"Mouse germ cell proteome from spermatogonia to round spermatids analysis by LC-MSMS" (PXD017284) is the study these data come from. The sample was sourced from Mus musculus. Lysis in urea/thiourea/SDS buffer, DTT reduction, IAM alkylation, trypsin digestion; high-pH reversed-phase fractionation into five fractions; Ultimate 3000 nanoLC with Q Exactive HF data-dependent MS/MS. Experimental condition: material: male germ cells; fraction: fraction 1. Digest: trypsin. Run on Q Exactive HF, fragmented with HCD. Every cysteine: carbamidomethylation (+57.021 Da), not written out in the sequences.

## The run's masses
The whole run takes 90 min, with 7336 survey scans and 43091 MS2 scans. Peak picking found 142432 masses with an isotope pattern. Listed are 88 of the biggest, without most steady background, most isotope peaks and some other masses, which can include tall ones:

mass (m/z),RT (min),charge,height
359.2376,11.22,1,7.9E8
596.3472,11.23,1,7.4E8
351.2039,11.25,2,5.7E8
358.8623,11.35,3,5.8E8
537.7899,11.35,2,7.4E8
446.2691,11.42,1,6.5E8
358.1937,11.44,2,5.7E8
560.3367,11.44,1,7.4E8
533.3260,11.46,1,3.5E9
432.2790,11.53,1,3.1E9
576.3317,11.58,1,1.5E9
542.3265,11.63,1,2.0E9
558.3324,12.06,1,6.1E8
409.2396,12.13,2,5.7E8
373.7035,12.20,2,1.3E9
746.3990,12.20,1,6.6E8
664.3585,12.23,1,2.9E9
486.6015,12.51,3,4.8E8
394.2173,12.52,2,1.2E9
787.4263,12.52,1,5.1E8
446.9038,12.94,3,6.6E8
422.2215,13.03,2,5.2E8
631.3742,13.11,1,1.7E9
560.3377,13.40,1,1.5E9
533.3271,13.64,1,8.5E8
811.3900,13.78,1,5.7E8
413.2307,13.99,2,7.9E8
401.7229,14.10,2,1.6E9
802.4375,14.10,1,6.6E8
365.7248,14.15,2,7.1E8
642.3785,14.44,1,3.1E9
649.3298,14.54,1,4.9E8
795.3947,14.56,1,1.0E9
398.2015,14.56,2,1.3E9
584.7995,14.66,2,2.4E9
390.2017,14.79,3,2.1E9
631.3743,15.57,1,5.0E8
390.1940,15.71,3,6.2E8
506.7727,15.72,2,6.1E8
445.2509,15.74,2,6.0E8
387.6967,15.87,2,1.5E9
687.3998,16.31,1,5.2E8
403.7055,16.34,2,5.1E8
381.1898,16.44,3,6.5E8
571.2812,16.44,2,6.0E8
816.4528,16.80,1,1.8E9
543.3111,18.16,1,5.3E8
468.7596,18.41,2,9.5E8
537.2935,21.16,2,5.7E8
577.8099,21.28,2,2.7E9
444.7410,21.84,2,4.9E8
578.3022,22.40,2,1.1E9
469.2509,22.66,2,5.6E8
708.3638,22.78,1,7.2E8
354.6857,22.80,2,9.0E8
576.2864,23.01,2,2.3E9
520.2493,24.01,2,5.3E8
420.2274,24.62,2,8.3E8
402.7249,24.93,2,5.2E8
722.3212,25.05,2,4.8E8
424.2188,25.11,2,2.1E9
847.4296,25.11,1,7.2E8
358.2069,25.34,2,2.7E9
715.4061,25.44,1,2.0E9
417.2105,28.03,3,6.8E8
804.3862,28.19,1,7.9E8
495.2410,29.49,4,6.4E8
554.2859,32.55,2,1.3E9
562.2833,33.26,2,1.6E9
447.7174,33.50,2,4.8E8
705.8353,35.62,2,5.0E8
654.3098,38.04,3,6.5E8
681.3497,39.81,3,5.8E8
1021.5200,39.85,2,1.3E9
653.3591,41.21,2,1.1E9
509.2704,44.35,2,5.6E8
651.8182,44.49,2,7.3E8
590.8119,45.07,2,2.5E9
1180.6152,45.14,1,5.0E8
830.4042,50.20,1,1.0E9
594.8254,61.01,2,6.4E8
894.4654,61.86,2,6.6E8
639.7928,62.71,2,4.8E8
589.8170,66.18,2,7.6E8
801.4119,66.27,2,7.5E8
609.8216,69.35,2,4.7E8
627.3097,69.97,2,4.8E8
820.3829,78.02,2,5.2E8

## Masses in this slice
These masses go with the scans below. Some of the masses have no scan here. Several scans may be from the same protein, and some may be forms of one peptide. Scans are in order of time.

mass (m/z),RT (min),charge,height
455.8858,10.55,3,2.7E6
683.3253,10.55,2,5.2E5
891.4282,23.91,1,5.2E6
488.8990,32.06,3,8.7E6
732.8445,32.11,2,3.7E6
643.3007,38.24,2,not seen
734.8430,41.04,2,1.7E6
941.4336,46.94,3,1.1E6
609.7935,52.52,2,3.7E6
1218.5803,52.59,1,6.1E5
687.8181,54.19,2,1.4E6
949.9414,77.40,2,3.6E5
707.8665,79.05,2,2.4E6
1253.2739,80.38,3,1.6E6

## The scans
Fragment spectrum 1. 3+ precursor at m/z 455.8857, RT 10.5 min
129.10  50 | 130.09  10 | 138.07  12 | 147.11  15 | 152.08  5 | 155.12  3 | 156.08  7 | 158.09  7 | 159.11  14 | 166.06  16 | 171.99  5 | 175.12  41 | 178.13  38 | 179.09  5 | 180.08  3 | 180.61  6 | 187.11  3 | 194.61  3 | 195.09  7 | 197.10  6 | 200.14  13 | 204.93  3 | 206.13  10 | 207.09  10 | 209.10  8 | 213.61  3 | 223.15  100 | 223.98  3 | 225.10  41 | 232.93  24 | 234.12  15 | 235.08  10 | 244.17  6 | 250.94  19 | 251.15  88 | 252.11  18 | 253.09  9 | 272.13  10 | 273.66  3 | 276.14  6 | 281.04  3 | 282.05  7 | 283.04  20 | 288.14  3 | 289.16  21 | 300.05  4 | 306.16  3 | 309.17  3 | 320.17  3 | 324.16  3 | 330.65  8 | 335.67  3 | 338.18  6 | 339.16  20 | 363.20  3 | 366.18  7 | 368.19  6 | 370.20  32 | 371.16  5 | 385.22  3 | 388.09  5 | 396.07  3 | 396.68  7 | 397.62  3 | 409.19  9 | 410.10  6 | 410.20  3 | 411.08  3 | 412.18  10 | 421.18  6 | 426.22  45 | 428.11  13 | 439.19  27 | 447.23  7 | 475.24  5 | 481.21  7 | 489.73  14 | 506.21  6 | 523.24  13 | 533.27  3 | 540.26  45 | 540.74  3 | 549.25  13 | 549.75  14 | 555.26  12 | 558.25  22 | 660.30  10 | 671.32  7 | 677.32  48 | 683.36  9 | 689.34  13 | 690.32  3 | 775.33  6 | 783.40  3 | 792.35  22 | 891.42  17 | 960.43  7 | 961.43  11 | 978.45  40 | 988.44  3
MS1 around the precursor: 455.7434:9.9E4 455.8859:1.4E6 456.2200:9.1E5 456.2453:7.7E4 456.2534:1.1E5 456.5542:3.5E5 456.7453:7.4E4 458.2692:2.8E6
Assignment: HLHSVDHNHNR 0.99
Interpreted peaks: 175.12 y1, 289.16 y2, 426.22 y3, 213.61 y3 2+, 540.26 y4, 677.32 y5, 339.16 y5 2+, 792.35 y6, 396.68 y6 2+, 891.42 y7, 978.45 y8, 489.73 y8 2+, 558.25 y9 2+, 410.20 y10 3+, 251.15 b2, 194.61 b3 2+, 475.24 b4, 689.34 b6, 158.09 y1-NH3, 272.13 y2-NH3, 409.19 y3-NH3, 523.24 y4-NH3, 660.30 y5-NH3, 330.65 y5-NH3 2+, 775.33 y6-NH3, 960.43 y8-H2O, 961.43 y8-NH3, 481.21 y8-NH3 2+, 549.25 y9-H2O 2+, 549.75 y9-NH3 2+, 370.20 b3-H2O, 671.32 b6-H2O, 223.15 a2, 159.11 int(SV-CO), 187.11 int(SV), 197.10 int(HS-CO), 207.09 int(HS-H2O), 225.10 int(HS), 252.11 int(HN), 253.09 int(DH), 306.16 int(HSV-H2O), 320.17 int(LHS-H2O), 324.16 int(HSV), 338.18 int(LHS), 439.19 int(HSVD)

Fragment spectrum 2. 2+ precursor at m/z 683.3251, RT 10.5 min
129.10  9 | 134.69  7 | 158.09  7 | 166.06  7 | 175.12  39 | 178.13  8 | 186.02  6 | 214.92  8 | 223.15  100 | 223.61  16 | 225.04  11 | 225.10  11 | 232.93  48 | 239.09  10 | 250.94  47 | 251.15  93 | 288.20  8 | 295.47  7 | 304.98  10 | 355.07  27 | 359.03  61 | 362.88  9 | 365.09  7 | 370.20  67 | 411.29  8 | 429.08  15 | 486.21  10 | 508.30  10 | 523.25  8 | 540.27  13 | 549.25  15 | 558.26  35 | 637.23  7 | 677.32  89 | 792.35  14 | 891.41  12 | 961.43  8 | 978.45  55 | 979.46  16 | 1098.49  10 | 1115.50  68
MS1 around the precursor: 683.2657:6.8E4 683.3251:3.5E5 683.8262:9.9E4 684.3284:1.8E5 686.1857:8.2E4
Same neutral mass as scan 1, at another charge and at about the same time. Recurring here: scan 1's b2, y1, y4, y5, y6, y7, y8 and y9 2+.
Assignment: HLHSVDHNHNR 0.99
Interpreted peaks: 175.12 y1, 540.27 y4, 677.32 y5, 792.35 y6, 891.41 y7, 978.45 y8, 1115.50 y9, 558.26 y9 2+, 251.15 b2, 158.09 y1-NH3, 961.43 y8-NH3, 1098.49 y9-NH3, 549.25 y9-H2O 2+, 370.20 b3-H2O, 223.15 a2, 225.10 int(HS)

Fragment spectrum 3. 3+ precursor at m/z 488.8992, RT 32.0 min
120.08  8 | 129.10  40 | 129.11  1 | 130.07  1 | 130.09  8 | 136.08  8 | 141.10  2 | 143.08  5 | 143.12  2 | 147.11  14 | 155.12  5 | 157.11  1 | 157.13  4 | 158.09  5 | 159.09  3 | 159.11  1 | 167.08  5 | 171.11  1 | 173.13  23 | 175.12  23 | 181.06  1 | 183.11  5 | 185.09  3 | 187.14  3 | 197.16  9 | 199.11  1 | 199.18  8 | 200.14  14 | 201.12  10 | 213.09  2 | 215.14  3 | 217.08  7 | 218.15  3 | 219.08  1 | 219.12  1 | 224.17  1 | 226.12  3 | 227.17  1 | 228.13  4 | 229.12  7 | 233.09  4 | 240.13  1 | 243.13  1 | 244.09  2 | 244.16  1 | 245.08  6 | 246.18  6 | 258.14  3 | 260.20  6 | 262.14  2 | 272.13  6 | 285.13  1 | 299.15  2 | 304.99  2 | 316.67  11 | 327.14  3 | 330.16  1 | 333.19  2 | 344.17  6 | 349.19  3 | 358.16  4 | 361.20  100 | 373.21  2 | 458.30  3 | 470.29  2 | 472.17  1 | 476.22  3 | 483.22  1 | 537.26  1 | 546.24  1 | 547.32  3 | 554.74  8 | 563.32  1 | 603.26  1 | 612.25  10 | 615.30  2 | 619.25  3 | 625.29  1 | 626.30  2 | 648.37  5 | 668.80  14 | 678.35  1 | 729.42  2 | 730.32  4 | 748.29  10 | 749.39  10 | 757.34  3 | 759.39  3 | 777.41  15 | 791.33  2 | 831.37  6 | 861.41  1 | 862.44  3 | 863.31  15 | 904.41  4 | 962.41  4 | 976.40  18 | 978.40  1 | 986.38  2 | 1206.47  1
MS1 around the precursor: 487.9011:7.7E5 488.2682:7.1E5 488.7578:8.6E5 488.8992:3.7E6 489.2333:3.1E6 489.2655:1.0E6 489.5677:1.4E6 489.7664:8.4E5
Assignment: KLDEMTDRDWR 0.99
Interpreted peaks: 175.12 y1, 361.20 y2, 476.22 y3, 316.67 y4 2+, 554.74 y8 2+, 612.25 y9 2+, 668.80 y10 2+, 157.11 y1-H2O, 158.09 y1-NH3, 344.17 y2-NH3, 615.30 y4-NH3, 730.32 y5-NH3, 831.37 y6-NH3, 962.41 y7-NH3, 1206.47 y9-NH3, 224.17 b2-H2O, 483.22 prec-NH3 3+, 358.16 int(LDE), 129.11 imm(R), 159.09 imm(W)

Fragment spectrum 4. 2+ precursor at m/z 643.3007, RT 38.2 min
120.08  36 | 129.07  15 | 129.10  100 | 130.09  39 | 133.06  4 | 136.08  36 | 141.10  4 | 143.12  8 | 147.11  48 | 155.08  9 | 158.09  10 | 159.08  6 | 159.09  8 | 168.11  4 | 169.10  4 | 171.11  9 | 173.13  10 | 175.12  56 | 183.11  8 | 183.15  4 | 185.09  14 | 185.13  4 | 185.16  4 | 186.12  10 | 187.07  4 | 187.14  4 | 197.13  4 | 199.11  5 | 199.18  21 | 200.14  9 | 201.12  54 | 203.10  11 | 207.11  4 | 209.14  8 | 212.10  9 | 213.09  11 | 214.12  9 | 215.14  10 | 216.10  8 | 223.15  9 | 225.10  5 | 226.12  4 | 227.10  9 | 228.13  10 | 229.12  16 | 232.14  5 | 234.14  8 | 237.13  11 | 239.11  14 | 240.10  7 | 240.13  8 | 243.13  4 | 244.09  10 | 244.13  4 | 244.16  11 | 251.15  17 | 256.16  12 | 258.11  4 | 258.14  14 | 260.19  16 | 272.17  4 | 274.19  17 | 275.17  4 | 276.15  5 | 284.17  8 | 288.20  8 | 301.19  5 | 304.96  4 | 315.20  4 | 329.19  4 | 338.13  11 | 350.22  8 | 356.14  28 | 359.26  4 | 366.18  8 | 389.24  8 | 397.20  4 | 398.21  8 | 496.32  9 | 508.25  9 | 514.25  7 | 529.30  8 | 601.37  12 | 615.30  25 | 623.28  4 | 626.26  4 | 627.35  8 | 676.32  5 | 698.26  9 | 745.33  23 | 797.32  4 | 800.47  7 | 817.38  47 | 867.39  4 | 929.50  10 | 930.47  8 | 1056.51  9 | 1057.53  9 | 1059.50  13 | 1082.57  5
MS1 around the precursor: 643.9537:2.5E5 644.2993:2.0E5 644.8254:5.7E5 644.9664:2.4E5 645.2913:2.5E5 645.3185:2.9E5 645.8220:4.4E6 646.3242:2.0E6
Assignment: MSHLPPDFEGR 0.99
Interpreted peaks: 175.12 y1, 232.14 y2, 508.25 y4, 623.28 y5, 817.38 y7, 930.47 y8, 356.14 b3, 158.09 y1-NH3, 338.13 b3-H2O, 120.08 imm(F)

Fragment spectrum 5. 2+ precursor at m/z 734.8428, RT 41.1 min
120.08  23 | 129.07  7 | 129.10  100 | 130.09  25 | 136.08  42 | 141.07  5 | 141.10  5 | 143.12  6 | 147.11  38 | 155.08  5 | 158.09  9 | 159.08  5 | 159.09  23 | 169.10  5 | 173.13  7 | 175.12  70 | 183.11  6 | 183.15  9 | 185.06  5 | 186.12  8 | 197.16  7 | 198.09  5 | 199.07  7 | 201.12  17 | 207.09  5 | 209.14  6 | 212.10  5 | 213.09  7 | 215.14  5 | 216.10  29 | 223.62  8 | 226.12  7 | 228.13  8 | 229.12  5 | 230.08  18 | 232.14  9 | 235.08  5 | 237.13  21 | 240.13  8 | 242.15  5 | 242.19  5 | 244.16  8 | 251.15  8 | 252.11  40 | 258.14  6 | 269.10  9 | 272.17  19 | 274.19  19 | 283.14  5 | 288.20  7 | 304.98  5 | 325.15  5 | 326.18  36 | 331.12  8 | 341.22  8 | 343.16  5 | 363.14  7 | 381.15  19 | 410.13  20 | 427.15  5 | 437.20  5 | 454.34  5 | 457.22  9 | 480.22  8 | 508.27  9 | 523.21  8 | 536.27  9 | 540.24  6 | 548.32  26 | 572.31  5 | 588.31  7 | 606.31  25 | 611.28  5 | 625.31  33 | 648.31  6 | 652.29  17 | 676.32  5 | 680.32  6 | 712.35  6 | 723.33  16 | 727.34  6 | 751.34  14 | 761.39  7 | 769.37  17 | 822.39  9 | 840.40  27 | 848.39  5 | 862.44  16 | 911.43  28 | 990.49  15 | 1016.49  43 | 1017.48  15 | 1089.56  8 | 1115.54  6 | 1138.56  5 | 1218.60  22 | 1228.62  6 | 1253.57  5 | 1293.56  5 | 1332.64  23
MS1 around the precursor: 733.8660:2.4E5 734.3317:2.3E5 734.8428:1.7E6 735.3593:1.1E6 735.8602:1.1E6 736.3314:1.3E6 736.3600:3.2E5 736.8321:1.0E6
Assignment: TNDGGLAAGSPAMHVA 0.99
Interpreted peaks: 326.18 y3, 457.22 y4, 625.31 y6, 712.35 y7, 769.37 y8, 840.40 y9, 911.43 y10, 1138.56 y13, 1253.57 y14, 216.10 b2, 331.12 b3, 751.34 y8-H2O, 822.39 y9-H2O, 198.09 b2-H2O, 199.07 b2-NH3, 427.15 b5-H2O, 540.24 b6-H2O, 611.28 b7-H2O

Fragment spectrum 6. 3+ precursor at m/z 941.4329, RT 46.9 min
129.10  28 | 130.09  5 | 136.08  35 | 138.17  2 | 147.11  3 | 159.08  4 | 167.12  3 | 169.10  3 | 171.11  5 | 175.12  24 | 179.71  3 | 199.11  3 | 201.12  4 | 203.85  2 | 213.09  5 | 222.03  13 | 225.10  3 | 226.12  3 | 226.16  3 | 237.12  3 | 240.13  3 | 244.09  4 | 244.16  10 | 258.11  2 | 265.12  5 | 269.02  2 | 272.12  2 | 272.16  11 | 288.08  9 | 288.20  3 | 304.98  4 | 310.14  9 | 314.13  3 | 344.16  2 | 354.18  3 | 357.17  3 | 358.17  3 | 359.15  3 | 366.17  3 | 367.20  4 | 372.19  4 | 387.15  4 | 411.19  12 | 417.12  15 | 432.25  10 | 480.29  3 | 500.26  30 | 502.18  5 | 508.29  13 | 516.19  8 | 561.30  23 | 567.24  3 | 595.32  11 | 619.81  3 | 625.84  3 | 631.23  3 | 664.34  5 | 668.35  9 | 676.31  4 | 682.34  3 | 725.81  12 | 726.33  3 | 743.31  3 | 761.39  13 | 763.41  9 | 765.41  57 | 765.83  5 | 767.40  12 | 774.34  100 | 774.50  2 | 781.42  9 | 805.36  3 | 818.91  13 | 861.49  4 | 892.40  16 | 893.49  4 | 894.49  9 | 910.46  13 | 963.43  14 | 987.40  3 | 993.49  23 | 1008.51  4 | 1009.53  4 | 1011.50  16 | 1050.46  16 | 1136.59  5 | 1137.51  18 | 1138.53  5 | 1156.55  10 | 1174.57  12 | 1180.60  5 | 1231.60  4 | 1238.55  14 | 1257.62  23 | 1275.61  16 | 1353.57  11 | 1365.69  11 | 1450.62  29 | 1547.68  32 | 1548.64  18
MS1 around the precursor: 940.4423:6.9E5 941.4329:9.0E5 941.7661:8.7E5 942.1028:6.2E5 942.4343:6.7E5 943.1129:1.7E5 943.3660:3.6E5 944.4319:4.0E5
Assignment: SALVHSSVETYTPPDTSSASEDEGSLR 0.99
Interpreted peaks: 175.12 y1, 288.20 y2, 432.25 y4, 561.30 y5, 676.31 y6, 805.36 y7, 892.40 y8, 963.43 y9, 1050.46 y10, 1137.51 y11, 1238.55 y12, 1353.57 y13, 1450.62 y14, 725.81 y14 2+, 1547.68 y15, 774.34 y15 2+, 159.08 b2, 272.16 b3, 508.29 b5, 595.32 b6, 682.34 b7, 781.42 b8, 910.46 b9, 1011.50 b10, 1174.57 b11, 1275.61 b12, 765.83 y15-NH3 2+, 664.34 b7-H2O, 763.41 b8-H2O, 993.49 b10-H2O, 1156.55 b11-H2O, 1257.62 b12-H2O, 244.16 a3, 480.29 a5, 171.11 int(TP-CO), 199.11 int(TP), 201.12 int(SL), 213.09 int(PD), 225.10 int(HS), 237.12 int(TY-CO), 265.12 int(TY), 310.14 int(PPD), 411.19 int(TPPD), 136.08 imm(Y)

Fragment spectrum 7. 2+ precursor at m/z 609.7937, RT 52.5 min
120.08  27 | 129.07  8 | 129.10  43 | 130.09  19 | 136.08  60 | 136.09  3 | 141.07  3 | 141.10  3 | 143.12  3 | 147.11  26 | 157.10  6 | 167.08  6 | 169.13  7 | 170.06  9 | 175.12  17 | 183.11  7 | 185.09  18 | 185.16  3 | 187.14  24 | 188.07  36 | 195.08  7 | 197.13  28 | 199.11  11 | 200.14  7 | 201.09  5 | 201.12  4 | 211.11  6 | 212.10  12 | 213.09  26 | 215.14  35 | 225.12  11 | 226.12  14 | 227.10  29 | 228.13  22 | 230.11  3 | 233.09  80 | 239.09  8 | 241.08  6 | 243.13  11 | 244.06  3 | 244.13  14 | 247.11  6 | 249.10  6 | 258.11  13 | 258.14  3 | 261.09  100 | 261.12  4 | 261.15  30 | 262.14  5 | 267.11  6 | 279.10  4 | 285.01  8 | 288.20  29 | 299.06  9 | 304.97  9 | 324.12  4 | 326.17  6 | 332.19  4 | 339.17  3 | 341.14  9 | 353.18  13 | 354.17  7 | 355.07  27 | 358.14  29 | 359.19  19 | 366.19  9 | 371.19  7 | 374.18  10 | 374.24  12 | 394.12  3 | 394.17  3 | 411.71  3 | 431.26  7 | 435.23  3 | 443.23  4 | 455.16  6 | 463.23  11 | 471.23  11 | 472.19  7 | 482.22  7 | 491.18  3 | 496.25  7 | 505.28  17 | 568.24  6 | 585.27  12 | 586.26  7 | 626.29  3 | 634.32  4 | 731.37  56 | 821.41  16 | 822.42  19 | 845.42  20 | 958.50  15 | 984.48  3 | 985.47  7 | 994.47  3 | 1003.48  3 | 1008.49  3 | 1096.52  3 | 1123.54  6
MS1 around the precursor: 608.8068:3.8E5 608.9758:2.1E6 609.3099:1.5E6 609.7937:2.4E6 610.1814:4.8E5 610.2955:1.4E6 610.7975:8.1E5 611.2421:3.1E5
Assignment: MEINPEMLNK 0.99
Interpreted peaks: 147.11 y1, 261.15 y2, 374.24 y3, 505.28 y4, 634.32 y5, 731.37 y6, 366.19 y6 2+, 845.42 y7, 958.50 y8, 261.09 b2, 585.27 b5, 129.10 y1-H2O, 130.09 y1-NH3, 244.13 y2-NH3, 568.24 b5-NH3, 233.09 a2, 341.14 int(NPE), 358.14 int(PEM), 471.23 int(PEML), 472.19 int(NPEM)

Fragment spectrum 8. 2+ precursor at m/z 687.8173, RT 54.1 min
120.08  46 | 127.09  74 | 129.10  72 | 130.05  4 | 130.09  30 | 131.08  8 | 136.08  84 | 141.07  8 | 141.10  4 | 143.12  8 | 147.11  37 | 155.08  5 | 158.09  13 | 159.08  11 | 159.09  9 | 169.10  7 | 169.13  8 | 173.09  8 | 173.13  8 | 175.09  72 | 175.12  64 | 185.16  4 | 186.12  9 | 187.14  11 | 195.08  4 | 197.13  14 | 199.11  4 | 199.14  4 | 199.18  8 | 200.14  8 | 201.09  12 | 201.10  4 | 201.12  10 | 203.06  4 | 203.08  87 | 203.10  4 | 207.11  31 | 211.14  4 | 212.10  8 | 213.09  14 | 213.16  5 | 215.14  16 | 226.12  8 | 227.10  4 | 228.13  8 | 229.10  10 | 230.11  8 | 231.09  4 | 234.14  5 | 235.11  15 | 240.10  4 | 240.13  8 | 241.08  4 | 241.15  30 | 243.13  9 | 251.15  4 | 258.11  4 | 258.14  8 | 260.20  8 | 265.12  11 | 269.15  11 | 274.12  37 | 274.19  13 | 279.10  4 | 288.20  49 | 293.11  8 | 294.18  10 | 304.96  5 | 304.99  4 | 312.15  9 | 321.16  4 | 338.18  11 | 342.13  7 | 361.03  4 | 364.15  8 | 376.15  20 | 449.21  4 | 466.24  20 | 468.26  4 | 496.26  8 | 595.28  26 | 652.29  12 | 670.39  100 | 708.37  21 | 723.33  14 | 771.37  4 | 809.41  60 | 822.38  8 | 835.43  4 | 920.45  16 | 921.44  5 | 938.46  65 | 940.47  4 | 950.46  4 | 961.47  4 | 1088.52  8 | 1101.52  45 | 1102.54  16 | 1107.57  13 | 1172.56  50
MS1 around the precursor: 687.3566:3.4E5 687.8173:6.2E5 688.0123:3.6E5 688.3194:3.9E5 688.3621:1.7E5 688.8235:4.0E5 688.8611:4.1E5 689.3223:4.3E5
Assignment: AMAYETLEQYR 0.99
Interpreted peaks: 175.12 y1, 338.18 y2, 466.24 y3, 595.28 y4, 708.37 y5, 809.41 y6, 938.46 y7, 1101.52 y8, 1172.56 y9, 203.08 b2, 274.12 b3, 158.09 y1-NH3, 321.16 y2-NH3, 449.21 y3-NH3, 920.45 y7-H2O, 175.09 a2, 364.15 int(AYE), 136.08 imm(Y)

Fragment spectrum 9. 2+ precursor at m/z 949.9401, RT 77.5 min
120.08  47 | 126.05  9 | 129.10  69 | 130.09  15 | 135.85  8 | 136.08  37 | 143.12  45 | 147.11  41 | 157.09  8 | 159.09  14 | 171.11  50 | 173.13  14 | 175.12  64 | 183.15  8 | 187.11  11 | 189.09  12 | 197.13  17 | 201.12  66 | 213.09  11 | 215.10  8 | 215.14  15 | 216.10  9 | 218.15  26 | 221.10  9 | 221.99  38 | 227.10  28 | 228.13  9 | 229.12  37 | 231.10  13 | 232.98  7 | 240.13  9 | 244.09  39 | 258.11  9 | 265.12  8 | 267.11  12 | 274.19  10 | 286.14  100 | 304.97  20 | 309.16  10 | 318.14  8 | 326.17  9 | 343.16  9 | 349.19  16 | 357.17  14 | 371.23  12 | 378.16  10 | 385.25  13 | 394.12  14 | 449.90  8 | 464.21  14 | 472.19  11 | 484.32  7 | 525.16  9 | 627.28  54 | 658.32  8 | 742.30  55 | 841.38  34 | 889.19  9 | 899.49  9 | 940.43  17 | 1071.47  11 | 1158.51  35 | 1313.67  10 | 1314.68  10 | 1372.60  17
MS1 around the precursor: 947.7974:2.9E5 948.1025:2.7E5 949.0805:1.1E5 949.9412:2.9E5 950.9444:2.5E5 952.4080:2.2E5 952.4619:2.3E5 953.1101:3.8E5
Assignment: GIDIQDVSMVVN(deam)YDMAK 0.99
Interpreted peaks: 147.11 y1, 218.15 y2, 349.19 y3, 464.21 y4, 627.28 y5, 742.30 y6, 841.38 y7, 940.43 y8, 1071.47 y9, 1158.51 y10, 1372.60 y12, 171.11 b2, 286.14 b3, 129.10 y1-H2O, 130.09 y1-NH3, 201.12 y2-NH3, 143.12 a2, 187.11 int(VS), 215.10 int(DV), 216.10 int(QD-CO), 229.12 int(ID), 244.09 int(QD), 318.14 int(VSM), 343.16 int(QDV), 357.17 int(DIQ), 378.16 int(VN(deam)Y), 394.12 int(N(deam)YD), 525.16 int(N(deam)YDM), 136.08 imm(Y)

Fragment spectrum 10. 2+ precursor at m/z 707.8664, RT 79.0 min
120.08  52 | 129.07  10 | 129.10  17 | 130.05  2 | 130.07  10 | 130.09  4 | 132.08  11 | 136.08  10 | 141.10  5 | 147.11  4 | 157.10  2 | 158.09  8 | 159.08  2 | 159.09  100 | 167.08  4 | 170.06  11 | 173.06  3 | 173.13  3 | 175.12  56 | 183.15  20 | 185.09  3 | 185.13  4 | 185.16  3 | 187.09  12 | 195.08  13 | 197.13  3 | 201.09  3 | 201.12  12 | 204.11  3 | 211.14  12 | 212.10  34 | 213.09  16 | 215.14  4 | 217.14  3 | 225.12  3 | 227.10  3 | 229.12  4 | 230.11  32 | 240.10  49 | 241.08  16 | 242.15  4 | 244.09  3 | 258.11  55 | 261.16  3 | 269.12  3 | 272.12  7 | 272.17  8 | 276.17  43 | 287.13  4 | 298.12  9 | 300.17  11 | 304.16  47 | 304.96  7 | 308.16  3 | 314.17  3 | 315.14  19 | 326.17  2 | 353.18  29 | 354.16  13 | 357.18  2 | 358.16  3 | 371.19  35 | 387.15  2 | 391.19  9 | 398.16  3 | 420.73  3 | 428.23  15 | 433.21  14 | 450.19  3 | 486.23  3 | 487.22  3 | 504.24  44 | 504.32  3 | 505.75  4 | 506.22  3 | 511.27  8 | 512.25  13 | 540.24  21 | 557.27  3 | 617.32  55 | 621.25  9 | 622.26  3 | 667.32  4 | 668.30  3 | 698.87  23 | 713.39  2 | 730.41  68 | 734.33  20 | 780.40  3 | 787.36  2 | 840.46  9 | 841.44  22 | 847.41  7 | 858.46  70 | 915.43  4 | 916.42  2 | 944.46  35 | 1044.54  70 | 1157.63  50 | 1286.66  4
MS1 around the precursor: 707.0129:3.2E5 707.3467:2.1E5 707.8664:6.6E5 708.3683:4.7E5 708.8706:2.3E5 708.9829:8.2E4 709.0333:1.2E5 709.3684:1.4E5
Assignment: QELWQLLAEER 0.99
Interpreted peaks: 175.12 y1, 304.16 y2, 433.21 y3, 504.24 y4, 617.32 y5, 730.41 y6, 858.46 y7, 1044.54 y8, 1157.63 y9, 1286.66 y10, 258.11 b2, 371.19 b3, 557.27 b4, 158.09 y1-NH3, 287.13 y2-NH3, 486.23 y4-H2O, 487.22 y4-NH3, 840.46 y7-H2O, 841.44 y7-NH3, 420.73 y7-H2O 2+, 240.10 b2-H2O, 241.08 b2-NH3, 353.18 b3-H2O, 354.16 b3-NH3, 540.24 b4-NH3, 667.32 b5-H2O, 668.30 b5-NH3, 780.40 b6-H2O, 230.11 a2, 698.87 prec-H2O 2+, 185.13 int(LA), 201.09 int(AE), 242.15 int(QL), 272.17 int(LW-CO), 300.17 int(LW), 314.17 int(LAE), 315.14 int(WQ), 428.23 int(LWQ), 159.09 imm(W)
Probable second peptide in the scan: WDKVEEQLFPLIDDDTR [z=3] - 276.17 y2, 391.19 y3, 506.22 y4, 621.25 y5, 734.33 y6, 787.36 b6, 847.41 y7, 944.46 y8

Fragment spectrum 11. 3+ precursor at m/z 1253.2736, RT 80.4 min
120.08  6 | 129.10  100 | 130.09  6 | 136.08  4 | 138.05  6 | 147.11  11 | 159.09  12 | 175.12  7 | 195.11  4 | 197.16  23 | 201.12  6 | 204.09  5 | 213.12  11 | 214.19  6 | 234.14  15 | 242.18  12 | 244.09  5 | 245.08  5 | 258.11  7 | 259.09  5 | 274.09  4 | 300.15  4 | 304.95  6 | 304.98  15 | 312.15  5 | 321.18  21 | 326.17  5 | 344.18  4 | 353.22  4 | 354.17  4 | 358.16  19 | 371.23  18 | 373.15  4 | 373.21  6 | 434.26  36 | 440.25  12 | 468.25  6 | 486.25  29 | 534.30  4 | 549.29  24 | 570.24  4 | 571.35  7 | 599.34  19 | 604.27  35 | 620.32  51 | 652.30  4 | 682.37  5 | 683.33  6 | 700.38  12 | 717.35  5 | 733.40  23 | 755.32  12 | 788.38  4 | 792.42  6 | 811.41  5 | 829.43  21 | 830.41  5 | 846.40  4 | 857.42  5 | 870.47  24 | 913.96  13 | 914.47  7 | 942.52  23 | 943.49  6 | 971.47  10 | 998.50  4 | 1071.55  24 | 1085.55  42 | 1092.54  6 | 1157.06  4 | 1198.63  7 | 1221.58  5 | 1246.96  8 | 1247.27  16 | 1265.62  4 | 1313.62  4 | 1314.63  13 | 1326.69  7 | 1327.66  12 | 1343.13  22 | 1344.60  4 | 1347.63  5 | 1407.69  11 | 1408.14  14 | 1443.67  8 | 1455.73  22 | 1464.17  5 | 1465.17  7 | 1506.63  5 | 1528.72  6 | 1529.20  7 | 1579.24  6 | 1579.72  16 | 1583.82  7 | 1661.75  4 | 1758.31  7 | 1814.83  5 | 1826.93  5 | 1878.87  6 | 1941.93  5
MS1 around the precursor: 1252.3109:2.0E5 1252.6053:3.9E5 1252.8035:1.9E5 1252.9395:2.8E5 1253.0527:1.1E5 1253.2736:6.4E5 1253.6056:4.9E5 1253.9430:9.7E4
Assignment: KIEDLTELEGWEELEDNEKEQISQHIADLSSK selected as M+2 0.99
Interpreted peaks: 147.11 y1, 234.14 y2, 321.18 y3, 434.26 y4, 549.29 y5, 620.32 y6, 733.40 y7, 870.47 y8, 998.50 y9, 1085.55 y10, 1198.63 y11, 1326.69 y12, 1455.73 y13, 1583.82 y14, 792.42 y14 2+, 1826.93 y16, 913.96 y16 2+, 1941.93 y17, 971.47 y17 2+, 1092.54 y19 2+, 1157.06 y20 2+, 1221.58 y21 2+, 1314.63 y22 2+, 1343.13 y23 2+, 1464.17 y25 2+, 1528.72 y26 2+, 1579.24 y27 2+, 242.18 b2, 371.23 b3, 486.25 b4, 599.34 b5, 700.38 b6, 829.43 b7, 942.52 b8, 1071.55 b9, 1443.67 b12, 1814.83 b15, 1661.75 b28 2+, 129.10 y1-H2O, 130.09 y1-NH3, 353.22 b3-H2O, 468.25 b4-H2O, 682.37 b6-H2O, 811.41 b7-H2O, 214.19 a2, 571.35 a5, 201.12 int(IS), 244.09 int(NE), 245.08 int(ED), 258.11 int(EQ), 259.09 int(EE), 300.15 int(LEG), 326.17 int(LTE-H2O), 344.18 int(LTE), 358.16 int(IED), 373.15 int(EGW), 159.09 imm(W)

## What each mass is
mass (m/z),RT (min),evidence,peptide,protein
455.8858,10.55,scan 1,HLHSVDHNHNR,Akap8
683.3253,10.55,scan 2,HLHSVDHNHNR,Akap8
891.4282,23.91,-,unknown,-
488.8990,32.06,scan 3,KLDEMTDRDWR,Ddx23
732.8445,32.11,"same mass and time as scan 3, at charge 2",KLDEMTDRDWR,Ddx23
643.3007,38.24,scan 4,MSHLPPDFEGR,Vps28
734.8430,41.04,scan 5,TNDGGLAAGSPAMHVA,Akap8
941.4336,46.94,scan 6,SALVHSSVETYTPPDTSSASEDEGSLR,Dip2a
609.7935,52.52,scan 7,MEINPEMLNK,Uchl1
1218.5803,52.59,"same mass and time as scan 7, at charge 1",MEINPEMLNK,Uchl1
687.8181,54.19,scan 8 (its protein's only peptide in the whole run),AMAYETLEQYR,Spag1 (rests on one peptide)
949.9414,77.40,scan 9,GIDIQDVSMVVN(deam)YDMAK,Ddx23
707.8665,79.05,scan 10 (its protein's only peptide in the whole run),QELWQLLAEER,Tsen54 (rests on one peptide)
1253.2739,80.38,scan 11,KIEDLTELEGWEELEDNEKEQISQHIADLSSK selected as M+2,Lig3

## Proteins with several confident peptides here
- Scans 1, 2 and 5: 2 peptides of A-kinase anchor protein 8 (Akap8, Q9DBR0). These scans cover residues 63-78 and 495-505 of its 687 residues.
- Scans 3 and 9: 2 peptides of Probable ATP-dependent RNA helicase DDX23 (Ddx23, D3Z0M9). These scans cover residues 360-370 and 726-742 of its 819 residues.